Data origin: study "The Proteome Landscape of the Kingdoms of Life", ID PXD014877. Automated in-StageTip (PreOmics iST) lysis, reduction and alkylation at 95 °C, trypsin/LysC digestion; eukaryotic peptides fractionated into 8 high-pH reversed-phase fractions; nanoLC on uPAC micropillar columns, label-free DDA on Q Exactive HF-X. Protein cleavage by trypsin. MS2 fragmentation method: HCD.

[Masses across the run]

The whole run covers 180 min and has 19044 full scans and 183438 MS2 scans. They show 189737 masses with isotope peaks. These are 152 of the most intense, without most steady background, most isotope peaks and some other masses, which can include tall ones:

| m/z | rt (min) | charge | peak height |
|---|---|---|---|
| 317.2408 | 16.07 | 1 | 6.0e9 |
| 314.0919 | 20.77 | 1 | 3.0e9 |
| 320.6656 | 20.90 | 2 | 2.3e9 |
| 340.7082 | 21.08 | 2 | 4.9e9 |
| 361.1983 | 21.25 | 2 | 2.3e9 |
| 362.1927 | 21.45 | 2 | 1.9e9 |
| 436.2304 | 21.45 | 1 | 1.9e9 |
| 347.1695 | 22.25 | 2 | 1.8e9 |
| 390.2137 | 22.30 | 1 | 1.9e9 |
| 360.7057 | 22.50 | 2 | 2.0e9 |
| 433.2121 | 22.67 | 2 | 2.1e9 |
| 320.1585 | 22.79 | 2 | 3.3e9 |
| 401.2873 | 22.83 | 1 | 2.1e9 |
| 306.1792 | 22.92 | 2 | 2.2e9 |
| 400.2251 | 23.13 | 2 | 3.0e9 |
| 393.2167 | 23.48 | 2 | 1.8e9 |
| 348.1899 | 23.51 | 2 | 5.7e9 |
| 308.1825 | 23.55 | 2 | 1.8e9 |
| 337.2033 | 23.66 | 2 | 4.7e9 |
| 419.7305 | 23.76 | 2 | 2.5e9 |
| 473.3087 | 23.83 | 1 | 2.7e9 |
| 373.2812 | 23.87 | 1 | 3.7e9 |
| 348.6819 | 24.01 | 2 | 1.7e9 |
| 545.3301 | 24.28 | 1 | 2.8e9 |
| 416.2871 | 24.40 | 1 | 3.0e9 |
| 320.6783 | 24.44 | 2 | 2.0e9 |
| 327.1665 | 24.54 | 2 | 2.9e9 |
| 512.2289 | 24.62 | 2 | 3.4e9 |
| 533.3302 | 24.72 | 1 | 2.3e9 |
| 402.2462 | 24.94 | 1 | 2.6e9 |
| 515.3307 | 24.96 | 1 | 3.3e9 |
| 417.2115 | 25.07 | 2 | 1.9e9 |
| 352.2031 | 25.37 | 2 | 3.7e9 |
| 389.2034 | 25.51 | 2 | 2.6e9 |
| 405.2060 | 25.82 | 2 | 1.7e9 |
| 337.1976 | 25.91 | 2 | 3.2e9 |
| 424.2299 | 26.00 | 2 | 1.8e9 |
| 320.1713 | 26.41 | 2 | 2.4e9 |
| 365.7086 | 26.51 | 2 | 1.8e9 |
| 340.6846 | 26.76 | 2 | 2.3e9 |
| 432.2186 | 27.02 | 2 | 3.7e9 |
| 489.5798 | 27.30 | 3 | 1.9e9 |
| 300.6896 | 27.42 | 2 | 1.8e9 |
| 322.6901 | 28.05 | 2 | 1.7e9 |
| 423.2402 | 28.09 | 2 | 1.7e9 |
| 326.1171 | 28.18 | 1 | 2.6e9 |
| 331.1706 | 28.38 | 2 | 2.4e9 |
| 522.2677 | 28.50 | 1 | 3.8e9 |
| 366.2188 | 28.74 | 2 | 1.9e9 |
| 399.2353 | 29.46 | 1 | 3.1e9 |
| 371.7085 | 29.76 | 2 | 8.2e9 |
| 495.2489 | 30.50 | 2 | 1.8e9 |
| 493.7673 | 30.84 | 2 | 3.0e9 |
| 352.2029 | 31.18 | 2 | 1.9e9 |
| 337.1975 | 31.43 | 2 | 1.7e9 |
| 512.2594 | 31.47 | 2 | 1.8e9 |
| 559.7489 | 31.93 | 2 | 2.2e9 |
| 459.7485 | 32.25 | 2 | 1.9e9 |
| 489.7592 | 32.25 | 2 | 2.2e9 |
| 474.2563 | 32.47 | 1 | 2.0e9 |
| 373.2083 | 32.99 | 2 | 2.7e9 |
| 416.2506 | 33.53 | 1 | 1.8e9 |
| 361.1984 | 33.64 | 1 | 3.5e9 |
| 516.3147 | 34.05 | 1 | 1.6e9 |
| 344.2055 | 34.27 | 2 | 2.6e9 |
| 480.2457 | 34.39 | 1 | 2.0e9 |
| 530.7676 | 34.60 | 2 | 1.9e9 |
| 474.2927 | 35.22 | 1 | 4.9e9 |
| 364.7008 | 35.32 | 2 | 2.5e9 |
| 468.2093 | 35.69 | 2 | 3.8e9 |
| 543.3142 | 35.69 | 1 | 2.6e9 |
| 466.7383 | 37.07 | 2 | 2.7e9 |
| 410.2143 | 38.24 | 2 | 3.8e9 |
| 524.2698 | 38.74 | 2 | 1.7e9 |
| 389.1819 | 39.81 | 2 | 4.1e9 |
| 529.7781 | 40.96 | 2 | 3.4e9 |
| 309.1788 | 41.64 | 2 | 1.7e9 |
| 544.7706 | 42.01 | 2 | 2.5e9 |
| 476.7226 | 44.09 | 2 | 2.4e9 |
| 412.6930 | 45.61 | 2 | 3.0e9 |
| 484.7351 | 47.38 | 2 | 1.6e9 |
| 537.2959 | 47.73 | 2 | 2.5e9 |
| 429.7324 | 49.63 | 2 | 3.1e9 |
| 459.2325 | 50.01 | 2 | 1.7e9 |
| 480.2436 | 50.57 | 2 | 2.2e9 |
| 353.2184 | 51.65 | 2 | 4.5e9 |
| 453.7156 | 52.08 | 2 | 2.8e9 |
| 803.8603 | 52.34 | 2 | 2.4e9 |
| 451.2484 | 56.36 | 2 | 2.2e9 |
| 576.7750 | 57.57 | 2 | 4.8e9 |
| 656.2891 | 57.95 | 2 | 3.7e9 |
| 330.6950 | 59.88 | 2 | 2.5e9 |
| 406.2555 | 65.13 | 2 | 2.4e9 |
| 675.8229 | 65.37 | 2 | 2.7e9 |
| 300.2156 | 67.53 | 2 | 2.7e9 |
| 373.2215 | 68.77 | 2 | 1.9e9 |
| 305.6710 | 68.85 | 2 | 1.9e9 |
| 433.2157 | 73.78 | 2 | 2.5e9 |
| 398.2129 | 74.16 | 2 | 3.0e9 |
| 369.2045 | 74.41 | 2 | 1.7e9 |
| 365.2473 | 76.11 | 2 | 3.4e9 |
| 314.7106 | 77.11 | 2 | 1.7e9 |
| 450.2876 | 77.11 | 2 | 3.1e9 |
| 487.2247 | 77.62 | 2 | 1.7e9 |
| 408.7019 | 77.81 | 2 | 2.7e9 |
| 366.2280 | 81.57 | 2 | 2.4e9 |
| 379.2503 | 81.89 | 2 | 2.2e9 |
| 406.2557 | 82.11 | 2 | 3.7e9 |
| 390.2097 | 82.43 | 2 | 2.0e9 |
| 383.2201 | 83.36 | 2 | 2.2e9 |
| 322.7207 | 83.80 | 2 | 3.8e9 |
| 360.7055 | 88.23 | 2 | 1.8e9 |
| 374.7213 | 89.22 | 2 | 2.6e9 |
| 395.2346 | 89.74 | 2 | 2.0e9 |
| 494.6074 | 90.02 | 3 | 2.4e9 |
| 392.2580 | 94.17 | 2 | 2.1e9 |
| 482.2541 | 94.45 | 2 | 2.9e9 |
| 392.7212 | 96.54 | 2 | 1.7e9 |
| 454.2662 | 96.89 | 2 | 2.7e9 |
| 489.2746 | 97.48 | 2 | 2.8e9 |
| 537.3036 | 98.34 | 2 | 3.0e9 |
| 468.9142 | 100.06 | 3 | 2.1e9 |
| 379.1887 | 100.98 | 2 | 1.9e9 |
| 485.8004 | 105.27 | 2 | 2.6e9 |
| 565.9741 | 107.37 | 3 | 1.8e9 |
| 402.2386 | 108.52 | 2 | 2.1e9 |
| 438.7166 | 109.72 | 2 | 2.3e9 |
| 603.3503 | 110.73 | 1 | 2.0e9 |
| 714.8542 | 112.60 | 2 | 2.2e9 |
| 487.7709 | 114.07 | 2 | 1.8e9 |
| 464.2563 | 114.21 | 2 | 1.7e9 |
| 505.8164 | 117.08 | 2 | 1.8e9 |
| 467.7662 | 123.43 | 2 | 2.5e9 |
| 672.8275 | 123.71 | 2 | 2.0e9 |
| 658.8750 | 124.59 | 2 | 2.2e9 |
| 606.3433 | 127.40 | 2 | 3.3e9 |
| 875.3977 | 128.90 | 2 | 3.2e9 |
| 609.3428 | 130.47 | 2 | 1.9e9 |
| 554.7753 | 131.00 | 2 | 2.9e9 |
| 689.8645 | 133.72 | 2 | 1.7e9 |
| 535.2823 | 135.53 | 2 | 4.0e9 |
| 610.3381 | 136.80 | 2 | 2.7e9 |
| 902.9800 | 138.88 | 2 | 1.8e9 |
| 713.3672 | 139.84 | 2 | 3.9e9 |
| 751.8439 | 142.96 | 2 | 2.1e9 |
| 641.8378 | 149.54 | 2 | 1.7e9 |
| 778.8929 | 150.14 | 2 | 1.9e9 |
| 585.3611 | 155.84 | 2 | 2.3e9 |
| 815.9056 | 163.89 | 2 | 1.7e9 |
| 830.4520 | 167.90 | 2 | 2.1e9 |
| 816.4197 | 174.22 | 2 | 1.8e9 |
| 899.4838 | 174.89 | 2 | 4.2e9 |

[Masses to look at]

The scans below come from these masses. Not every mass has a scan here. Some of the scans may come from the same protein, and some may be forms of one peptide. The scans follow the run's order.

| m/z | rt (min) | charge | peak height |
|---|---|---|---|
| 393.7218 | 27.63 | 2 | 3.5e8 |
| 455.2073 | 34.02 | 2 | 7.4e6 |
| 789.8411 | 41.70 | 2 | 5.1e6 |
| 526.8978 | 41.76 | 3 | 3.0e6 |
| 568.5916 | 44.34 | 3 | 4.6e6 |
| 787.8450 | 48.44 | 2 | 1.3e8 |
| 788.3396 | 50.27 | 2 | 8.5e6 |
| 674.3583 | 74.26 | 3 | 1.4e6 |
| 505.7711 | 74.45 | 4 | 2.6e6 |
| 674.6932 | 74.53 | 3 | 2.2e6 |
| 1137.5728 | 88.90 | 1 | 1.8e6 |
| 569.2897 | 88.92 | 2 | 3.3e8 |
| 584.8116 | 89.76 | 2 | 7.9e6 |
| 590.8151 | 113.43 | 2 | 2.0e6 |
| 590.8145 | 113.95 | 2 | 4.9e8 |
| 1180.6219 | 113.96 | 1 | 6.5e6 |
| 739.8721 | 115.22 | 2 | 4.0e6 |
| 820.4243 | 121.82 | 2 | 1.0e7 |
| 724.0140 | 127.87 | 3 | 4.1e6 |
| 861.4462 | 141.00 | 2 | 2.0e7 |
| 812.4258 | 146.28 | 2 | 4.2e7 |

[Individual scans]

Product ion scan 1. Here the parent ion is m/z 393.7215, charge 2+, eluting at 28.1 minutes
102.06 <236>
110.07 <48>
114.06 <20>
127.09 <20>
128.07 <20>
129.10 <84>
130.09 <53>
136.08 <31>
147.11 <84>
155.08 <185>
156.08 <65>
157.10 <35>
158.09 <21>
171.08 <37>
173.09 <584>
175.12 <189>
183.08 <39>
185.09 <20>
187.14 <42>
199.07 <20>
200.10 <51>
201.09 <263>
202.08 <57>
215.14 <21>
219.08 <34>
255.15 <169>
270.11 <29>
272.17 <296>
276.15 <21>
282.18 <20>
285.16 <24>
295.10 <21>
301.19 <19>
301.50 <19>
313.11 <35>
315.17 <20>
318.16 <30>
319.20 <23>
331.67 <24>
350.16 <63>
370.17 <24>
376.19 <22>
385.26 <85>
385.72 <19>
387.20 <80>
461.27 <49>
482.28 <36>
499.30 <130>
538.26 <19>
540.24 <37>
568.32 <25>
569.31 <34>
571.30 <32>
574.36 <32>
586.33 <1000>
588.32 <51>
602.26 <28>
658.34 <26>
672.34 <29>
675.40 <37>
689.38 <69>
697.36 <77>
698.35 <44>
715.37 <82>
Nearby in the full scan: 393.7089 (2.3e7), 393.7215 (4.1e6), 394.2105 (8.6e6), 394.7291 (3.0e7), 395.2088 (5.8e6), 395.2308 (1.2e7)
Assignments: 147.11 (y1+); 319.20 (y3+); 689.38 (y7+); 155.08 (b2+); 270.11 (b3+); 129.10 (y1-H2O+); 130.09 (y1-NH3+); 301.19 (y3-H2O+); 127.09 (a2+)
First choice: PGDVVTAK, probability 45%; other, probability 55%
Source protein: Cytosol aminopeptidase (LAP3, A0A8V0YG48), if the peptide is right

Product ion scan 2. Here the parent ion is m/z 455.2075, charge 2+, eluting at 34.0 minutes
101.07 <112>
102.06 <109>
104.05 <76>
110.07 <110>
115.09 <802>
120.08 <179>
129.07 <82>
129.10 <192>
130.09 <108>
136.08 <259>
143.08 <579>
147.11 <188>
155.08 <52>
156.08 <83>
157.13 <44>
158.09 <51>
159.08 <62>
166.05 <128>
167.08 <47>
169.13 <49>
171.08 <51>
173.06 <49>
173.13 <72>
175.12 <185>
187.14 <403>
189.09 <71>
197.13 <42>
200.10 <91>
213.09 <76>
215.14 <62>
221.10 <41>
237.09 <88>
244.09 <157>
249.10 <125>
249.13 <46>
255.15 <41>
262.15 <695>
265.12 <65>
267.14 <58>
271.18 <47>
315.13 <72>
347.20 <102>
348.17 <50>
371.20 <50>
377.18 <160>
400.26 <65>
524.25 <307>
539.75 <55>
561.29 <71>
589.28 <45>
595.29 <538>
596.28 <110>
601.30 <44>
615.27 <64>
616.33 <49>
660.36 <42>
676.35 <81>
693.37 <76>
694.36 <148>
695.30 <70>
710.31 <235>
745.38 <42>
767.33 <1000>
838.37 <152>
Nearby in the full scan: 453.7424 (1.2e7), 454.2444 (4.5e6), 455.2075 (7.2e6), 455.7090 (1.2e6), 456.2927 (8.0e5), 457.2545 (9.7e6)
Assignments: 175.12 (y1+); 262.15 (y2+); 377.18 (y3+); 524.25 (y4+); 595.29 (y5+); 710.31 (y6+); 767.33 (y7+); 838.37 (y8+); 143.08 (b2+); 200.10 (b3+); 315.13 (b4+); 158.09 (y1-NH3+); 115.09 (a2+); 101.07 (internal AG-CO); 129.07 (internal AG); 173.06 (internal GD); 244.09 (internal AGD); 120.08 (imm. F)
First choice: AAGDAFDSR, probability 99%
Source protein: Cytosol aminopeptidase (LAP3, A0A8V0YG48)

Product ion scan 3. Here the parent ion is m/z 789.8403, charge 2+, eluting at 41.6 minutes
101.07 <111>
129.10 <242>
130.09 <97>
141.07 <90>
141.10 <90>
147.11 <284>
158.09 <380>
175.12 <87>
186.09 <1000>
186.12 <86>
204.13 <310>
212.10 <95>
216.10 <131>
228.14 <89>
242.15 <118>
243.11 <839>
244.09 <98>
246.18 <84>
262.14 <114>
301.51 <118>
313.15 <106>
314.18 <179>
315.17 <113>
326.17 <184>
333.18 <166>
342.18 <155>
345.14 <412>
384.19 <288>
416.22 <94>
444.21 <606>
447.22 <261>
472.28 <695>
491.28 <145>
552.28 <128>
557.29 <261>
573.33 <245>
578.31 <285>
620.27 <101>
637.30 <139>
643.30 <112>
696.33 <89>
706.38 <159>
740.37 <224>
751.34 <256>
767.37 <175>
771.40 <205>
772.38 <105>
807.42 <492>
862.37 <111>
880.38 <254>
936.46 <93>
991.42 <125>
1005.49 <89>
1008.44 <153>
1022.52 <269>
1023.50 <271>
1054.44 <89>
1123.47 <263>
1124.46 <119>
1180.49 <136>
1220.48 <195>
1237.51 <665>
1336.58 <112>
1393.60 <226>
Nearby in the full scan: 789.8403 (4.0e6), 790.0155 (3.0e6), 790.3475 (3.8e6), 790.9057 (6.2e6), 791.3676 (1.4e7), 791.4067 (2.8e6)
Assignments: 147.11 (y1+); 204.13 (y2+); 333.18 (y3+); 447.22 (y4+); 637.30 (y5+); 751.34 (y6+); 880.38 (y7+); 1008.44 (y8+); 1123.47 (y9+); 1237.51 (y10+); 1336.58 (y11+); 1393.60 (y12+); 186.09 (b2+); 243.11 (b3+); 342.18 (b4+); 129.10 (y1-H2O+); 130.09 (y1-NH3+); 186.12 (y2-H2O+); 315.17 (y3-H2O+); 620.27 (y5-NH3+); 862.37 (y7-H2O+); 991.42 (y8-NH3+); 1220.48 (y10-NH3+); 158.09 (a2+); 314.18 (a4+); 216.10 (internal DQ-CO); 228.14 (internal AGV); 244.09 (internal DQ); 101.07 (imm. Q)
First choice: NAGVNDQENW[Trp->Kynurenin]NEGK, probability 90%
Source protein: Cytosol aminopeptidase (LAP3, A0A8V0YG48)

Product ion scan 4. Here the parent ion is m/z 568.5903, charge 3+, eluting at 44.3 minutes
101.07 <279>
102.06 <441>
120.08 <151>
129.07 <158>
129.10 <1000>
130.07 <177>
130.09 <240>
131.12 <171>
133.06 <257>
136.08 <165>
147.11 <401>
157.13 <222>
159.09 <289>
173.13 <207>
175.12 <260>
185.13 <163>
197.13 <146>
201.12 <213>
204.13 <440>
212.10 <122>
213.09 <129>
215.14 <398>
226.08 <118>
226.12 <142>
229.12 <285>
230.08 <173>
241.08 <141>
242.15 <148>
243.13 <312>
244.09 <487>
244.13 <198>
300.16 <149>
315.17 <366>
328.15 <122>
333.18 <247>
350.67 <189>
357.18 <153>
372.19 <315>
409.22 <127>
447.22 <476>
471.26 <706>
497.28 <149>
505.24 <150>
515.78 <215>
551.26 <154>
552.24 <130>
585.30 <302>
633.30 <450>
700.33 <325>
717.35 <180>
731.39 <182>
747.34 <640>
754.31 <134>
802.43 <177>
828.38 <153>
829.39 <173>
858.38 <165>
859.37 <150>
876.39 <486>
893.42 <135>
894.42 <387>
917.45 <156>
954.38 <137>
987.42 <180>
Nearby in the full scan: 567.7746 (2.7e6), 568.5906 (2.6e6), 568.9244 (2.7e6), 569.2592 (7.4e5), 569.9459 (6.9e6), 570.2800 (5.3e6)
Against scan 3, the neutral mass is about 125.08 Da heavier. Shared peaks include that scan's y1+, y2+, y3+ and y4+.
Assignments: 147.11 (y1+); 204.13 (y2+); 333.18 (y3+); 447.22 (y4+); 633.30 (y5+); 747.34 (y6+); 876.39 (y7+); 244.13 (b2+); 315.17 (b3+); 372.19 (b4+); 471.26 (b5+); 585.30 (b6+); 700.33 (b7+); 350.67 (b7++); 828.38 (b8+); 129.10 (y1-H2O+); 130.09 (y1-NH3+); 858.38 (y7-H2O+); 859.37 (y7-NH3+); 987.42 (y8-NH3+); 226.12 (b2-H2O+); 129.07 (internal AG); 230.08 (internal ND); 244.09 (internal DQ); 101.07 (imm. Q); 102.06 (imm. E); 159.09 (imm. W)
First choice: KN[Deamidated]AGVNDQENWNEGK, probability 95%
Source protein: Cytosol aminopeptidase (LAP3, A0A8V0YG48)

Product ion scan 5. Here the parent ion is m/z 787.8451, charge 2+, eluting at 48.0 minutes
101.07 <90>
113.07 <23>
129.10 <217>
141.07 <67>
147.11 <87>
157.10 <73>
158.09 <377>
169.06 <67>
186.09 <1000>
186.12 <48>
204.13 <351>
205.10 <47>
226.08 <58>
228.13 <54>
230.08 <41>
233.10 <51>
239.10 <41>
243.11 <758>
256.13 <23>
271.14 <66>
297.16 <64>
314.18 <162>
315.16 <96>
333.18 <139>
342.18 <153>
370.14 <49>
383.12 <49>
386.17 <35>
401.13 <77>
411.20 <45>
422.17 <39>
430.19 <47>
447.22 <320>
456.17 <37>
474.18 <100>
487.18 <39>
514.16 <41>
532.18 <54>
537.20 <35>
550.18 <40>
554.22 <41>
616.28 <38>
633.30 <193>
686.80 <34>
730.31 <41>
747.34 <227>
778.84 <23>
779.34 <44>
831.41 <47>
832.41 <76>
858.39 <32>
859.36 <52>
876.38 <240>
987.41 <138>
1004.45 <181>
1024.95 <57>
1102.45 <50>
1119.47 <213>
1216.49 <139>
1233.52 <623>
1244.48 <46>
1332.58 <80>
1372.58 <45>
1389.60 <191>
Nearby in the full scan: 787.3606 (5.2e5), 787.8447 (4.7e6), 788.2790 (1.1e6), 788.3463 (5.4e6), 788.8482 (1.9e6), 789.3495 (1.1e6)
Compared with scan 3, this peptide measures about 3.99 Da lighter. Shared peaks include scan 3's b2+, b3+, b4+, y1+, y2+, y3+ and y4+. Shifted by that mass: that scan's y5+ to 633.30, y6+ to 747.34, y7+ to 876.38, y8+ to 1004.45, y9+ to 1119.47.
Assignments: 147.11 (y1+); 204.13 (y2+); 333.18 (y3+); 447.22 (y4+); 633.30 (y5+); 747.34 (y6+); 876.38 (y7+); 1004.45 (y8+); 1119.47 (y9+); 1233.52 (y10+); 1332.58 (y11+); 1389.60 (y12+); 186.09 (b2+); 243.11 (b3+); 342.18 (b4+); 129.10 (y1-H2O+); 186.12 (y2-H2O+); 315.16 (y3-H2O+); 430.19 (y4-NH3+); 616.28 (y5-NH3+); 730.31 (y6-NH3+); 859.36 (y7-NH3+); 987.41 (y8-NH3+); 1102.45 (y9-NH3+); 1216.49 (y10-NH3+); 1372.58 (y12-NH3+); 686.80 (y12-NH3++); 169.06 (b2-NH3+); 226.08 (b3-NH3+); 554.22 (b6-NH3+); 158.09 (a2+); 314.18 (a4+); 778.84 (precursor-H2O++); 157.10 (internal GV); 228.13 (internal AGV); 230.08 (internal ND); 271.14 (internal GVN); 386.17 (internal GVND); 487.18 (internal NDQE); 101.07 (imm. Q)
First choice: NAGVNDQENWNEGK, probability 99%
Source protein: Cytosol aminopeptidase (LAP3, A0A8V0YG48)

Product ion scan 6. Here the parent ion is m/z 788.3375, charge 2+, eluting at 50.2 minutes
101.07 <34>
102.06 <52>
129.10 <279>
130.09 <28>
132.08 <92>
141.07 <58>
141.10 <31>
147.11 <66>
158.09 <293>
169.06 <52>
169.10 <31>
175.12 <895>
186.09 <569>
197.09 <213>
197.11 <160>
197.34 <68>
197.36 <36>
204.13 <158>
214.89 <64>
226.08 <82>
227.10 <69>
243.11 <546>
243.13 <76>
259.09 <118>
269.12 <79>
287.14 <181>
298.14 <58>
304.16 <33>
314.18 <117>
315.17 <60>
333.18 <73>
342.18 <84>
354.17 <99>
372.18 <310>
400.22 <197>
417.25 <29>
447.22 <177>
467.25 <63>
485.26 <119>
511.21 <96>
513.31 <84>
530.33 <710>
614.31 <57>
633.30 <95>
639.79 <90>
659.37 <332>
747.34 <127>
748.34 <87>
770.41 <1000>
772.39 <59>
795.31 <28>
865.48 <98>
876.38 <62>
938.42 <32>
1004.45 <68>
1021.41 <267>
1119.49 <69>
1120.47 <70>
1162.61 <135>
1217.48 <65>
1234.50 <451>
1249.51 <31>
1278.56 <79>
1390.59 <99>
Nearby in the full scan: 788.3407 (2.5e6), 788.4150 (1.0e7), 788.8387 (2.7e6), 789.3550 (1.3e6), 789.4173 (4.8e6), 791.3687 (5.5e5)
Relative to scan 5, the neutral mass is about 0.98 Da heavier. The peaks in common include that scan's y1+, y2+, y3+, y4+, y5+, y6+, y7+ and y8+. Moved by the same mass: that scan's y10+ to 1234.50, y12+ to 1390.59.
Assignments: 147.11 (y1+); 204.13 (y2+); 333.18 (y3+); 447.22 (y4+); 633.30 (y5+); 747.34 (y6+); 876.38 (y7+); 1004.45 (y8+); 1234.50 (y10+); 1390.59 (y12+); 186.09 (b2+); 243.11 (b3+); 342.18 (b4+); 129.10 (y1-H2O+); 130.09 (y1-NH3+); 315.17 (y3-H2O+); 1217.48 (y10-NH3+); 169.06 (b2-NH3+); 226.08 (b3-NH3+); 158.09 (a2+); 314.18 (a4+); 101.07 (imm. Q); 102.06 (imm. E)
First choice: NAGVN[Deamidated]DQENWNEGK, probability 90%
Source protein: Cytosol aminopeptidase (LAP3, A0A8V0YG48)

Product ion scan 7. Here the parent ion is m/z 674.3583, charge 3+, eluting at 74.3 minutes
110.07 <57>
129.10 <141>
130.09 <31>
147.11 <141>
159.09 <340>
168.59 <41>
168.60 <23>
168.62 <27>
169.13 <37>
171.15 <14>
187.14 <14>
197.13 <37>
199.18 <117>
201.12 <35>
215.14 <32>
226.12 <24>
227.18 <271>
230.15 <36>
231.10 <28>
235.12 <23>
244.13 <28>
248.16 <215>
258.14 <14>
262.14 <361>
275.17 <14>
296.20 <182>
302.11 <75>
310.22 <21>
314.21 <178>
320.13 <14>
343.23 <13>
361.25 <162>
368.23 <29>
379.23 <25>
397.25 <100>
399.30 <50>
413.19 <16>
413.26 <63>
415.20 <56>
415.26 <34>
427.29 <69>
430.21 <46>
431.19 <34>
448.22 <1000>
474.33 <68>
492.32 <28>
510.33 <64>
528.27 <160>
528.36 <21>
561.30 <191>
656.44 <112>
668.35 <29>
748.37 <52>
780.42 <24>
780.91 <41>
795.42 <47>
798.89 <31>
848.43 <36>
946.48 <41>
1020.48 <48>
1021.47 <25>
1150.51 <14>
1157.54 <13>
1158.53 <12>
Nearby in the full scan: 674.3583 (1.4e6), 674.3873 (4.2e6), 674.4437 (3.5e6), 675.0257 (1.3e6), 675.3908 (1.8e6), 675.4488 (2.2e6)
Assignments: 147.11 (y1+); 275.17 (y2+); 748.37 (y6+); 1020.48 (y10+); 1157.54 (y11+); 798.89 (y15++); 848.43 (y16++); 946.48 (y18++); 780.42 (b16++); 129.10 (y1-H2O+); 130.09 (y1-NH3+); 258.14 (y2-NH3+); 430.21 (y8-NH3++); 668.35 (precursor-NH3+++); 110.07 (imm. H); 159.09 (imm. W); 780.91 (b16++ M+1)
First choice: KPVVTPQLHGSAGSEAWQK as its M+1 isotope, probability 90%
Source protein: Cytosol aminopeptidase (LAP3, A0A8V0YG48)

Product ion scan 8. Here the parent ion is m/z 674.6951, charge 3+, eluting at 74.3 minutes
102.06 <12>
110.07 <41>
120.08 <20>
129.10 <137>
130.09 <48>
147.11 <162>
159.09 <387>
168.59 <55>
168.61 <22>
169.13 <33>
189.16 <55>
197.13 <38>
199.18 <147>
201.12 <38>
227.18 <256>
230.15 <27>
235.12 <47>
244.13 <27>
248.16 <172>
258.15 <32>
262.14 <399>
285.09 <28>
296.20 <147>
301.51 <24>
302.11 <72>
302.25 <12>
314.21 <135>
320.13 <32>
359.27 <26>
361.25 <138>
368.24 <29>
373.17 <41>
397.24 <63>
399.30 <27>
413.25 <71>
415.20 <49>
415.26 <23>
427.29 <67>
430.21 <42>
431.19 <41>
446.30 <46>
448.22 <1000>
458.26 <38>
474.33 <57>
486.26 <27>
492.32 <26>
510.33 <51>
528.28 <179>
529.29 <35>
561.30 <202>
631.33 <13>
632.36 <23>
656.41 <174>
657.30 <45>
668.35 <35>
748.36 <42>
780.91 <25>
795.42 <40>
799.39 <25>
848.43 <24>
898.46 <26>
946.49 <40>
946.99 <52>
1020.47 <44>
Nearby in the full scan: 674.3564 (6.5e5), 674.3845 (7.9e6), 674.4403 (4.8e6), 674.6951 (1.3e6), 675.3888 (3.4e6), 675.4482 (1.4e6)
Assignments: -
First choice: no reliable match

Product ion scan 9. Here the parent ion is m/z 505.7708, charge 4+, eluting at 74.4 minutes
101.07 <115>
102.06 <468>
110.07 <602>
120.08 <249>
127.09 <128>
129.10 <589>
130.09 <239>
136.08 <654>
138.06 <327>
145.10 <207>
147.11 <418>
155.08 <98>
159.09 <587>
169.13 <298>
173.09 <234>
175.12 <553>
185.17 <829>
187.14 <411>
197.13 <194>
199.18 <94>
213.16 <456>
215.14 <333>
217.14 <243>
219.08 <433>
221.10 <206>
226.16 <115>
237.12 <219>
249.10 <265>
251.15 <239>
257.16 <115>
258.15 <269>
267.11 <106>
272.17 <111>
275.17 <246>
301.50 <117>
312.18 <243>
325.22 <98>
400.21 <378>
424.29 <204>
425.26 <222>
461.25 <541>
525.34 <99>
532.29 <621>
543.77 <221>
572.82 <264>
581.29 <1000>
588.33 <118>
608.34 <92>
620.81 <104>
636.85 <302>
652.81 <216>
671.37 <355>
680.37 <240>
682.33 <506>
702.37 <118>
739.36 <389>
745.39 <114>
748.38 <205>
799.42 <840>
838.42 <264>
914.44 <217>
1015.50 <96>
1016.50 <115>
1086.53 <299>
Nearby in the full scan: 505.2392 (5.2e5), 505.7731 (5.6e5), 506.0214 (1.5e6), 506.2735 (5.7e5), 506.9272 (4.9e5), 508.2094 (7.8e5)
Assignments: 147.11 (y1+); 275.17 (y2+); 461.25 (y3+); 532.29 (y4+); 226.16 (b2+); 325.22 (b3+); 424.29 (b4+); 525.34 (b5+); 572.82 (b11++); 608.34 (b12++); 636.85 (b13++); 680.37 (b14++); 129.10 (y1-H2O+); 130.09 (y1-NH3+); 257.16 (y2-H2O+); 258.15 (y2-NH3+); 739.36 (y14-H2O++); 671.37 (b14-H2O++); 101.07 (imm. Q); 102.06 (imm. E); 110.07 (imm. H); 159.09 (imm. W)
First choice: KPVVTPQLHGSAGSEAWQK, probability 99%
Source protein: Cytosol aminopeptidase (LAP3, A0A8V0YG48)

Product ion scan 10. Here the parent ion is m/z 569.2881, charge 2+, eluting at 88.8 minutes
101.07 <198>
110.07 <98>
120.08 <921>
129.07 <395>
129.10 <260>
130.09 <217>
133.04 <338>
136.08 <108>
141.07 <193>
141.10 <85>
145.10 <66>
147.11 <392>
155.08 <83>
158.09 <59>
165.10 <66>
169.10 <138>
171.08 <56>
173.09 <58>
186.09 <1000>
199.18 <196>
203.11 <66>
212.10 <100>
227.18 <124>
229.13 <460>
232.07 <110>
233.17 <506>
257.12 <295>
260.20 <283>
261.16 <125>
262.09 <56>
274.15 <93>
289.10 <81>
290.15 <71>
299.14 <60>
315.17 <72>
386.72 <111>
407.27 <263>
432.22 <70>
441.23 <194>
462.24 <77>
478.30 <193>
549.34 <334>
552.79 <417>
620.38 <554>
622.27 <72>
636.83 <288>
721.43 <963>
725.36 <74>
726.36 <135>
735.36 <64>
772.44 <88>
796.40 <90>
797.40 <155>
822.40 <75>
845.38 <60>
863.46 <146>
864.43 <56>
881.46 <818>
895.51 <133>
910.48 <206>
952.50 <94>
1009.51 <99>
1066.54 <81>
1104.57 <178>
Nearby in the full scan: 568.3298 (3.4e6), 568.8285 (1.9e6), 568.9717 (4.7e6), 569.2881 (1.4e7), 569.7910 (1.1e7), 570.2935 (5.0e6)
Assignments: 147.11 (y1+); 260.20 (y2+); 407.27 (y3+); 478.30 (y4+); 549.34 (y5+); 620.38 (y6+); 721.43 (y7+); 881.46 (y8+); 441.23 (y8++); 952.50 (y9+); 1009.51 (y10+); 1066.54 (y11+); 129.07 (b2+); 186.09 (b3+); 257.12 (b4+); 129.10 (y1-H2O+); 130.09 (y1-NH3+); 864.43 (y8-NH3+); 432.22 (y8-H2O++); 101.07 (a2+); 158.09 (a3+); 229.13 (a4+); 145.10 (internal TA-CO); 155.08 (internal TA-H2O); 173.09 (internal TA); 232.07 (internal AC[Carbamidomethyl]); 233.17 (internal FL-CO); 261.16 (internal FL); 262.09 (internal C[Carbamidomethyl]T); 289.10 (internal GAC[Carbamidomethyl]); 290.15 (internal AAF); 315.17 (internal TAAA); 120.08 (imm. F); 133.04 (imm. C(cam))
First choice: AGGAC[Carbamidomethyl]TAAAFLK, probability 99%
Source protein: Cytosol aminopeptidase (LAP3, A0A8V0YG48)

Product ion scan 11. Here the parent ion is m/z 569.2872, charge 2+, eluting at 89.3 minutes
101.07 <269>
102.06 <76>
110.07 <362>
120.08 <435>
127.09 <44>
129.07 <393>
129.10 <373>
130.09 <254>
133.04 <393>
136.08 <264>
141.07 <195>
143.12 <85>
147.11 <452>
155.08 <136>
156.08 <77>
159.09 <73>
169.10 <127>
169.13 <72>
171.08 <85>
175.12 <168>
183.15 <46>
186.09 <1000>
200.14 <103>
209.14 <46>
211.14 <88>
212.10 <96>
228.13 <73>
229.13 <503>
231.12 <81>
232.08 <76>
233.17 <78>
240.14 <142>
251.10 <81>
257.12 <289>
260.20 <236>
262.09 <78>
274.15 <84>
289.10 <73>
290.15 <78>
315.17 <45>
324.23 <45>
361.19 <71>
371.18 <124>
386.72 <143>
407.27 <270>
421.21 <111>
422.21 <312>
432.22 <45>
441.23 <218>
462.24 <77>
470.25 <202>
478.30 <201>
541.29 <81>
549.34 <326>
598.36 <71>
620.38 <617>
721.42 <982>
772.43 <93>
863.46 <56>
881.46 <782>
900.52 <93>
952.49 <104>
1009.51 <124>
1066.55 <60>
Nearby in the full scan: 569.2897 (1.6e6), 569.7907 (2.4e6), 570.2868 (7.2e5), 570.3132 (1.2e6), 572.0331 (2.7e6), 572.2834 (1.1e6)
Same precursor as scan 10. Recurring here: scan 10's y4+, y5+, y6+, y7+, y8+, y8++, y9+ and y10+.
Assignments: 147.11 (y1+); 260.20 (y2+); 407.27 (y3+); 478.30 (y4+); 549.34 (y5+); 620.38 (y6+); 721.42 (y7+); 881.46 (y8+); 441.23 (y8++); 952.49 (y9+); 1009.51 (y10+); 129.07 (b2+); 186.09 (b3+); 257.12 (b4+); 129.10 (y1-H2O+); 130.09 (y1-NH3+); 432.22 (y8-H2O++); 101.07 (a2+); 229.13 (a4+); 232.08 (internal AC[Carbamidomethyl]); 262.09 (internal C[Carbamidomethyl]T); 289.10 (internal GAC[Carbamidomethyl]); 290.15 (internal AAF); 315.17 (internal TAAA); 361.19 (internal AAAF); 120.08 (imm. F); 133.04 (imm. C(cam))
First choice: AGGAC[Carbamidomethyl]TAAAFLK, probability 99%
Source protein: Cytosol aminopeptidase (LAP3, A0A8V0YG48)

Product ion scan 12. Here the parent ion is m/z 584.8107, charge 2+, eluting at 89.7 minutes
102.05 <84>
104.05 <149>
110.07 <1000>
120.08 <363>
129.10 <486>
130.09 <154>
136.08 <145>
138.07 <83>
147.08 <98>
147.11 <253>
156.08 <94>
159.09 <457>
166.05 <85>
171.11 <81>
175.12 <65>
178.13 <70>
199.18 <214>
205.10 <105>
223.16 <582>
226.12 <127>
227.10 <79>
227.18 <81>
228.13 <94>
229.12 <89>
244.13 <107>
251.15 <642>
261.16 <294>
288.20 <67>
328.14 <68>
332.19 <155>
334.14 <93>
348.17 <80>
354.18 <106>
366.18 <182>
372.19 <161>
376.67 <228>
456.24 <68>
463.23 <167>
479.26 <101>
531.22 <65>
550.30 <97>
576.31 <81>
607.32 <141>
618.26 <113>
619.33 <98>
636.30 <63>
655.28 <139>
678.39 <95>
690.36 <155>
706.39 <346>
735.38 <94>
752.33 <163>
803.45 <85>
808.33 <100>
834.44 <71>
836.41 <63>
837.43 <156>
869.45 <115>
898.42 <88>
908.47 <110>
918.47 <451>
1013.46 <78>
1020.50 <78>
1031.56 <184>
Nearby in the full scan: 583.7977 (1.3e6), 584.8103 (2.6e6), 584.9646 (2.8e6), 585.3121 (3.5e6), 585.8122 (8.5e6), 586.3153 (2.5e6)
Assignments: 147.11 (y1+); 261.16 (y2+); 332.19 (y3+); 463.23 (y4+); 690.36 (y7+); 803.45 (y8+); 918.47 (y9+); 1031.56 (y10+); 251.15 (b2+); 366.18 (b3+); 479.26 (b4+); 550.30 (b5+); 607.32 (b6+); 706.39 (b7+); 837.43 (b8+); 908.47 (b9+); 129.10 (y1-H2O+); 130.09 (y1-NH3+); 244.13 (y2-NH3+); 348.17 (b3-H2O+); 223.16 (a2+); 678.39 (a7+); 228.13 (internal AGV); 229.12 (internal LD); 104.05 (imm. M); 110.07 (imm. H)
First choice: HLDIAGVMANK, probability 99%
Source protein: Cytosol aminopeptidase (LAP3, A0A8V0YG48)

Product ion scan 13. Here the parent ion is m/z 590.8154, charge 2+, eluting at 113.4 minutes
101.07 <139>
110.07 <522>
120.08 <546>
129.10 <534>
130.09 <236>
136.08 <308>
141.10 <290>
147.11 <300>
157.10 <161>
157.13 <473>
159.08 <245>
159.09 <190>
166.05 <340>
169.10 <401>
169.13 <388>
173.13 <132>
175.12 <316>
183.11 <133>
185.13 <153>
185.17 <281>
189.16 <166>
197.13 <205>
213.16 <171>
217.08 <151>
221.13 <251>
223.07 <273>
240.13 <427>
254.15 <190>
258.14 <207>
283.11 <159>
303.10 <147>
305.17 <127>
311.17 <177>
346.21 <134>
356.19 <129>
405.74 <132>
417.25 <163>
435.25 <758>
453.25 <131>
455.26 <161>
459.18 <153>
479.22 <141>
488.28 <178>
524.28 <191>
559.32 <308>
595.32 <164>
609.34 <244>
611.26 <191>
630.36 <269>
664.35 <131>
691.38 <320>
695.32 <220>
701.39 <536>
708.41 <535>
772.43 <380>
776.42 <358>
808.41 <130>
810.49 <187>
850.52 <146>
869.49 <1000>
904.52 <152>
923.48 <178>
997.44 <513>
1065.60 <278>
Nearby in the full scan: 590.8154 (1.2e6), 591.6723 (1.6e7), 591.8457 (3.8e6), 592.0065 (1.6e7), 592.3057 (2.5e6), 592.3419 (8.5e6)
Assignments: 147.11 (y1+); 776.42 (y8+); 923.48 (y9+); 157.10 (b2+); 258.14 (b3+); 130.09 (y1-NH3+); 240.13 (b3-H2O+); 129.10 (a2+); 120.08 (imm. F)
First choice: GVTFDSGGISLK, probability 70%; other, probability 30%
Source protein: Cytosol aminopeptidase (LAP3, A0A8V0YG48), if the peptide is right

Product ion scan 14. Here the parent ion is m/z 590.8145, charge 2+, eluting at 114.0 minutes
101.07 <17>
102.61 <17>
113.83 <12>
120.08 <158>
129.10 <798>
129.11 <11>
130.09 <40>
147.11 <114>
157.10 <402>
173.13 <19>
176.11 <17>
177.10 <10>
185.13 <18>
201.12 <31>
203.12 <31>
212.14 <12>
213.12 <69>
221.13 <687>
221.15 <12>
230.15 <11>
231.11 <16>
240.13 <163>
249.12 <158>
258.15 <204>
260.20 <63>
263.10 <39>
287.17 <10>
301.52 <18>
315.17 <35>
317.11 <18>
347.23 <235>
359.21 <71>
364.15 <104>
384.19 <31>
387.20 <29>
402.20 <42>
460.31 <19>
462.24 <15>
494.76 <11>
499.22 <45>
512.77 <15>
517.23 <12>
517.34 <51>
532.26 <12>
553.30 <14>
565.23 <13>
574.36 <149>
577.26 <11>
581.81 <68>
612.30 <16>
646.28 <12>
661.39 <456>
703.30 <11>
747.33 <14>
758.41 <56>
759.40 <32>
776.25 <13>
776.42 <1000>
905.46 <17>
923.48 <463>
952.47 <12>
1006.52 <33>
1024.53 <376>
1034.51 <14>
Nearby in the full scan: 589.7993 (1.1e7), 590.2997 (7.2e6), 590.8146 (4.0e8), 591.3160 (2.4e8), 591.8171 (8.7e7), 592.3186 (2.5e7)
Assignments: 147.11 (y1+); 260.20 (y2+); 347.23 (y3+); 460.31 (y4+); 517.34 (y5+); 574.36 (y6+); 661.39 (y7+); 776.42 (y8+); 923.48 (y9+); 462.24 (y9++); 1024.53 (y10+); 512.77 (y10++); 157.10 (b2+); 258.15 (b3+); 1034.51 (b11+); 130.09 (y1-NH3+); 758.41 (y8-H2O+); 759.40 (y8-NH3+); 1006.52 (y10-H2O+); 553.30 (y11-H2O++); 240.13 (b3-H2O+); 387.20 (b4-H2O+); 646.28 (b7-H2O+); 703.30 (b8-H2O+); 129.10 (a2+); 230.15 (a3+); 581.81 (precursor-H2O++); 173.13 (internal VT-CO); 201.12 (internal VT); 221.13 (internal TF-CO); 231.11 (internal TF-H2O); 249.12 (internal TF); 263.10 (internal FD); 315.17 (internal SGGI); 317.11 (internal DSGG); 364.15 (internal TFD); 120.08 (imm. F)
First choice: GVTFDSGGISLK, probability 99%
Source protein: Cytosol aminopeptidase (LAP3, A0A8V0YG48)

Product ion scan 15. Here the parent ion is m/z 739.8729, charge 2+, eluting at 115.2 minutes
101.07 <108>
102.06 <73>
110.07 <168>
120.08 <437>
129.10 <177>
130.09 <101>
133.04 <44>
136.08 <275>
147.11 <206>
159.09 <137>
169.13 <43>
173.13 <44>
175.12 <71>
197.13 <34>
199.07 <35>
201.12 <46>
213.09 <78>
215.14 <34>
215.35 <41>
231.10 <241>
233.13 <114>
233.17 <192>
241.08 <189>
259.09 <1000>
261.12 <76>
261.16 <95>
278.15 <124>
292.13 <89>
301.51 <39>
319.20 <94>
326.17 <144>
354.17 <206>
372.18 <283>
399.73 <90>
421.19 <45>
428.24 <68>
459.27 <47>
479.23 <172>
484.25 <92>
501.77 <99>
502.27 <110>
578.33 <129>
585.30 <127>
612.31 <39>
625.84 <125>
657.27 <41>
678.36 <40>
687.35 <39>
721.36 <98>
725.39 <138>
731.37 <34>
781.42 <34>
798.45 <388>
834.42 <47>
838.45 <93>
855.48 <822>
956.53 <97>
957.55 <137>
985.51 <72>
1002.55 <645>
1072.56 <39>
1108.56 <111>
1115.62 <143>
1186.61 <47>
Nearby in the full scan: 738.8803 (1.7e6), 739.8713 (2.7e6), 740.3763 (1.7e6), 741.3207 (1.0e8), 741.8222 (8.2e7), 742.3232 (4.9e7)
Assignments: -
First choice: no confident match

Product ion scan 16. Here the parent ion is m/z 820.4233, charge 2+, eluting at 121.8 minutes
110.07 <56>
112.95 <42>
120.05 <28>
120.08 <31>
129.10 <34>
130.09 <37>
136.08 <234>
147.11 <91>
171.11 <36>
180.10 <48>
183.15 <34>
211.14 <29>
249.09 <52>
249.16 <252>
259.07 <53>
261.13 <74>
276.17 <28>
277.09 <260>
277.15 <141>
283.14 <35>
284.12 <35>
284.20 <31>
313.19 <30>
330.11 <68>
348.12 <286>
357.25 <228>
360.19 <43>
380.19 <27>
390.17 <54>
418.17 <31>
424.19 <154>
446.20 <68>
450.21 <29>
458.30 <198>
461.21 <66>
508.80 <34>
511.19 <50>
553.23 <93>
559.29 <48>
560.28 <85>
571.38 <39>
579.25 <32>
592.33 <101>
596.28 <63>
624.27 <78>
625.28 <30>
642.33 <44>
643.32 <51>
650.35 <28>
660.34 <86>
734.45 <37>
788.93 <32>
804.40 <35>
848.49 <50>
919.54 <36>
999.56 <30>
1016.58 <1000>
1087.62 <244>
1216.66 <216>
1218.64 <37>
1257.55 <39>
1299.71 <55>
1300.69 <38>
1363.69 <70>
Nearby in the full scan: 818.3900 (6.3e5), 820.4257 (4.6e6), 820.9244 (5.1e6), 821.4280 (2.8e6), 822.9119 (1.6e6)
Assignments: 147.11 (y1+); 357.25 (y3+); 458.30 (y4+); 571.38 (y5+); 734.45 (y6+); 848.49 (y7+); 1016.58 (y9+); 508.80 (y9++); 1087.62 (y10+); 1216.66 (y11+); 1363.69 (y12+); 277.15 (b2+); 424.19 (b3+); 553.23 (b4+); 624.27 (b5+); 129.10 (y1-H2O+); 130.09 (y1-NH3+); 999.56 (y9-NH3+); 360.19 (b3-CH4SO+); 560.28 (b5-CH4SO+); 249.16 (a2+); 596.28 (a5+); 183.15 (internal PI-CO); 211.14 (internal PI); 249.09 (internal M[Oxidation]E-CO); 259.07 (internal M[Oxidation]E-H2O); 261.13 (internal LM[Oxidation]); 277.09 (internal M[Oxidation]E); 283.14 (internal PAN); 330.11 (internal M[Oxidation]EA-H2O); 348.12 (internal M[Oxidation]EA); 390.17 (internal LM[Oxidation]E); 446.20 (internal PANY); 461.21 (internal LM[Oxidation]EA); 559.29 (internal PANYI); 660.34 (internal PANYIT); 136.08 (imm. Y)
First choice: YLM[Oxidation]EAPANYITPIK, probability 99%
Source protein: Cytosol aminopeptidase (LAP3, A0A8V0YG48)

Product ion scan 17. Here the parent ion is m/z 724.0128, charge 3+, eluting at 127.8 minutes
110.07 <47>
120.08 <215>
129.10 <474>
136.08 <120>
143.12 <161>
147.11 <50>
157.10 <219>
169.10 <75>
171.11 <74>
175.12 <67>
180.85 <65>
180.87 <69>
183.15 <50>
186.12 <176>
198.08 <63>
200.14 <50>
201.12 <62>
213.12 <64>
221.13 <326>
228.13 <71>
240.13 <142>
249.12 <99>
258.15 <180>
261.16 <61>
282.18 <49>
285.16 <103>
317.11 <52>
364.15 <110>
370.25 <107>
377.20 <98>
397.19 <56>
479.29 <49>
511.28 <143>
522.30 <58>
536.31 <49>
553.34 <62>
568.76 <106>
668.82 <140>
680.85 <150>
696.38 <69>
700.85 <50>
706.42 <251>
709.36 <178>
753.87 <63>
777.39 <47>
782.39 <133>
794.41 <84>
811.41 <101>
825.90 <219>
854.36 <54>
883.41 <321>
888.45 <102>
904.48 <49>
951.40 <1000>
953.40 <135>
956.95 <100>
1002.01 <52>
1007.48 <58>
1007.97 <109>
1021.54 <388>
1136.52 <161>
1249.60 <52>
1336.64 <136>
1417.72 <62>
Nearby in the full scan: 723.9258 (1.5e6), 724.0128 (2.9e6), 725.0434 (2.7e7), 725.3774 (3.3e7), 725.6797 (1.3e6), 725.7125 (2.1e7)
Against scan 14, this peptide measures about 989.40 Da heavier. The peaks in common include that scan's b2+ and b3+. Moved by the same mass, divided by the ion's charge: scan 14's y1+ to 1136.52 (y10+ here), y2+ to 1249.60 (y11+ here), y3+ to 1336.64 (y12+ here), y9++ to 956.95 (y18++ here), y10++ to 1007.48 (y19++ here).
Assignments: 175.12 (y1+); 377.20 (y3+); 854.36 (y8+); 951.40 (y9+); 1136.52 (y10+); 568.76 (y10++); 1249.60 (y11+); 1336.64 (y12+); 668.82 (y12++); 753.87 (y14++); 782.39 (y15++); 825.90 (y16++); 883.41 (y17++); 956.95 (y18++); 1007.48 (y19++); 157.10 (b2+); 258.15 (b3+); 240.13 (b3-H2O+); 129.10 (a2+); 143.12 (internal GI-CO); 171.11 (internal GI); 201.12 (internal VT); 221.13 (internal TF-CO); 228.13 (internal GGI); 249.12 (internal TF); 317.11 (internal DSGG); 364.15 (internal TFD); 120.08 (imm. F); 1007.97 (y19++ M+1)
First choice: GVTFDSGGISLK[Carbamidomethyl]PSSGMDAMR, probability 90%
Source protein: Cytosol aminopeptidase (LAP3, A0A8V0YG48)

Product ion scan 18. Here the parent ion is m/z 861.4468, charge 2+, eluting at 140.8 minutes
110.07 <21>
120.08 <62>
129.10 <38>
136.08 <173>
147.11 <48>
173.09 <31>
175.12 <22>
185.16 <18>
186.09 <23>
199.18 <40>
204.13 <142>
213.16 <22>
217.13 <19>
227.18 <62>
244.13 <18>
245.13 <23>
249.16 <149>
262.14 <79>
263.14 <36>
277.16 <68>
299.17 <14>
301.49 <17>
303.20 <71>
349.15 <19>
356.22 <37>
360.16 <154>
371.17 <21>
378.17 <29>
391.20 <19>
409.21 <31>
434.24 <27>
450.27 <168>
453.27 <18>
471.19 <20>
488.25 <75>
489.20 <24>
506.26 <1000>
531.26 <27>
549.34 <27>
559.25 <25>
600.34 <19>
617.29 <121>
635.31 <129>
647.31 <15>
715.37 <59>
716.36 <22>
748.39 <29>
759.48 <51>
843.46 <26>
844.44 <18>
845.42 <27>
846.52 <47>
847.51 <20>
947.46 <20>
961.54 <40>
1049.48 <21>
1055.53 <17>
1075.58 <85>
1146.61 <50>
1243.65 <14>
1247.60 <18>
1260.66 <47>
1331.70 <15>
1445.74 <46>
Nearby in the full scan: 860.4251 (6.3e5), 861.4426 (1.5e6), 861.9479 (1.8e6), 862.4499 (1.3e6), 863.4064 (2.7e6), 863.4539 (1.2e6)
Assignments: 147.11 (y1+); 204.13 (y2+); 303.20 (y3+); 450.27 (y4+); 549.34 (y5+); 759.48 (y7+); 846.52 (y8+); 961.54 (y9+); 1075.58 (y10+); 1146.61 (y11+); 1260.66 (y12+); 1331.70 (y13+); 1445.74 (y15+); 277.16 (b2+); 391.20 (b4+); 647.31 (b7+); 129.10 (y1-H2O+); 1243.65 (y12-NH3+); 559.25 (b6-NH3+); 249.16 (a2+); 186.09 (internal GGA); 299.17 (internal LGGA); 371.17 (internal ANAN); 120.08 (imm. F); 136.08 (imm. Y)
First choice: YLGGANANDSPLVFVGK, probability 99%
Source protein: Cytosol aminopeptidase (LAP3, A0A8V0YG48)

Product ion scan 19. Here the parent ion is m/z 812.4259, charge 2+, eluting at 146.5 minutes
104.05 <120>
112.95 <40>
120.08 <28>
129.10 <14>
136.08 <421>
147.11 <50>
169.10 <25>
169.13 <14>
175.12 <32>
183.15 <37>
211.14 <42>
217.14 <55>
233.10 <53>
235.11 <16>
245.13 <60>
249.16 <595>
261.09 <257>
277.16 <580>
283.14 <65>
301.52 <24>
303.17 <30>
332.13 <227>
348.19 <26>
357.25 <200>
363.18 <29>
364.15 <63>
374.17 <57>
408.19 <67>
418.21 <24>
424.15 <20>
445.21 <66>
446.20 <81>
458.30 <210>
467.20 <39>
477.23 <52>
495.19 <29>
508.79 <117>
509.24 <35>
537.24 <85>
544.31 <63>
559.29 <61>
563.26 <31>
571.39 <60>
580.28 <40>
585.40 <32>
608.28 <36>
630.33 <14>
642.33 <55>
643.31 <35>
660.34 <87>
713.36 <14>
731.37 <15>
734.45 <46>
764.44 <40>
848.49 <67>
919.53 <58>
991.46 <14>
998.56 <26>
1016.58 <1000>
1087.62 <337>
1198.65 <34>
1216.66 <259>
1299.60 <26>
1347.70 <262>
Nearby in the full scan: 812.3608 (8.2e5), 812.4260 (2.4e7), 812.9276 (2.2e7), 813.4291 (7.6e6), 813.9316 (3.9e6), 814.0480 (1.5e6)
Against scan 16, this peptide measures about 15.99 Da lighter. The peaks in common include scan 16's y4+, y5+, y6+, y7+, y9+, y9++, y10+ and y11+. Moved by the same mass: that scan's b3+ to 408.19, b4+ to 537.24, b5+ to 608.28, y12+ to 1347.70.
Assignments: 147.11 (y1+); 357.25 (y3+); 458.30 (y4+); 571.39 (y5+); 734.45 (y6+); 848.49 (y7+); 919.53 (y8+); 1016.58 (y9+); 508.79 (y9++); 1087.62 (y10+); 544.31 (y10++); 1216.66 (y11+); 1347.70 (y12+); 277.16 (b2+); 408.19 (b3+); 537.24 (b4+); 608.28 (b5+); 129.10 (y1-H2O+); 1198.65 (y11-H2O+); 249.16 (a2+); 509.24 (a4+); 580.28 (a5+); 169.10 (internal AP); 183.15 (internal PI-CO); 211.14 (internal PI); 217.14 (internal LM-CO); 233.10 (internal ME-CO); 245.13 (internal LM); 261.09 (internal ME); 283.14 (internal PAN); 332.13 (internal MEA); 374.17 (internal LME); 445.21 (internal LMEA); 446.20 (internal PANY); 559.29 (internal PANYI); 660.34 (internal PANYIT); 104.05 (imm. M); 136.08 (imm. Y)
First choice: YLMEAPANYITPIK, probability 99%
Source protein: Cytosol aminopeptidase (LAP3, A0A8V0YG48)

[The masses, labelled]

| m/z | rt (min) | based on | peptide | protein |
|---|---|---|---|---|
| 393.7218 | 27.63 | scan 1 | PGDVVTAK (only a guess) | LAP3, if the peptide is right |
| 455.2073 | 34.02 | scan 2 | AAGDAFDSR | LAP3 |
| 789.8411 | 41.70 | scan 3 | NAGVNDQENW[Trp->Kynurenin]NEGK | LAP3 |
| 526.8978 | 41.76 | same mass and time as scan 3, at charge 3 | NAGVNDQENW[Trp->Kynurenin]NEGK | LAP3 |
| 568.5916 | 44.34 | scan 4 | KN[Deamidated]AGVNDQENWNEGK | LAP3 |
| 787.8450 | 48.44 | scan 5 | NAGVNDQENWNEGK | LAP3 |
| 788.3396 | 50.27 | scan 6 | NAGVN[Deamidated]DQENWNEGK | LAP3 |
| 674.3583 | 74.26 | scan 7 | KPVVTPQLHGSAGSEAWQK as its M+1 isotope | LAP3 |
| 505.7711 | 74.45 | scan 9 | KPVVTPQLHGSAGSEAWQK | LAP3 |
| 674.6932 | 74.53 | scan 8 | not assigned | - |
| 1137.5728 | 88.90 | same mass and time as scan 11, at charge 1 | AGGAC[Carbamidomethyl]TAAAFLK | LAP3 |
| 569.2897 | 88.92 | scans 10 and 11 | AGGAC[Carbamidomethyl]TAAAFLK | LAP3 |
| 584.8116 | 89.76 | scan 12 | HLDIAGVMANK | LAP3 |
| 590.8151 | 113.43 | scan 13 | GVTFDSGGISLK (uncertain) | LAP3, if the peptide is right |
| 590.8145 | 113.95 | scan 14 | GVTFDSGGISLK | LAP3 |
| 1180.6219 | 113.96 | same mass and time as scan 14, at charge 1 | GVTFDSGGISLK | LAP3 |
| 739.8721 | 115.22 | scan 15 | not assigned | - |
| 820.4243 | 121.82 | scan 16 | YLM[Oxidation]EAPANYITPIK | LAP3 |
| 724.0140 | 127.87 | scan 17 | GVTFDSGGISLK[Carbamidomethyl]PSSGMDAMR | LAP3 |
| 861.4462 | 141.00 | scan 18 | YLGGANANDSPLVFVGK | LAP3 |
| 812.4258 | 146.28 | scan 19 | YLMEAPANYITPIK | LAP3 |

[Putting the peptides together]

- Scans 2, 3, 4, 5, 6, 7, 9, 10, 11, 12, 14, 16, 17, 18 and 19: 10 peptides of Cytosol aminopeptidase (LAP3, A0A8V0YG48). These scans cover residues 80-88, 130-144, 196-214, 227-240, 292-329, 485-496 and 506-516 of its 549 residues. Scans 1 and 13 may belong here too.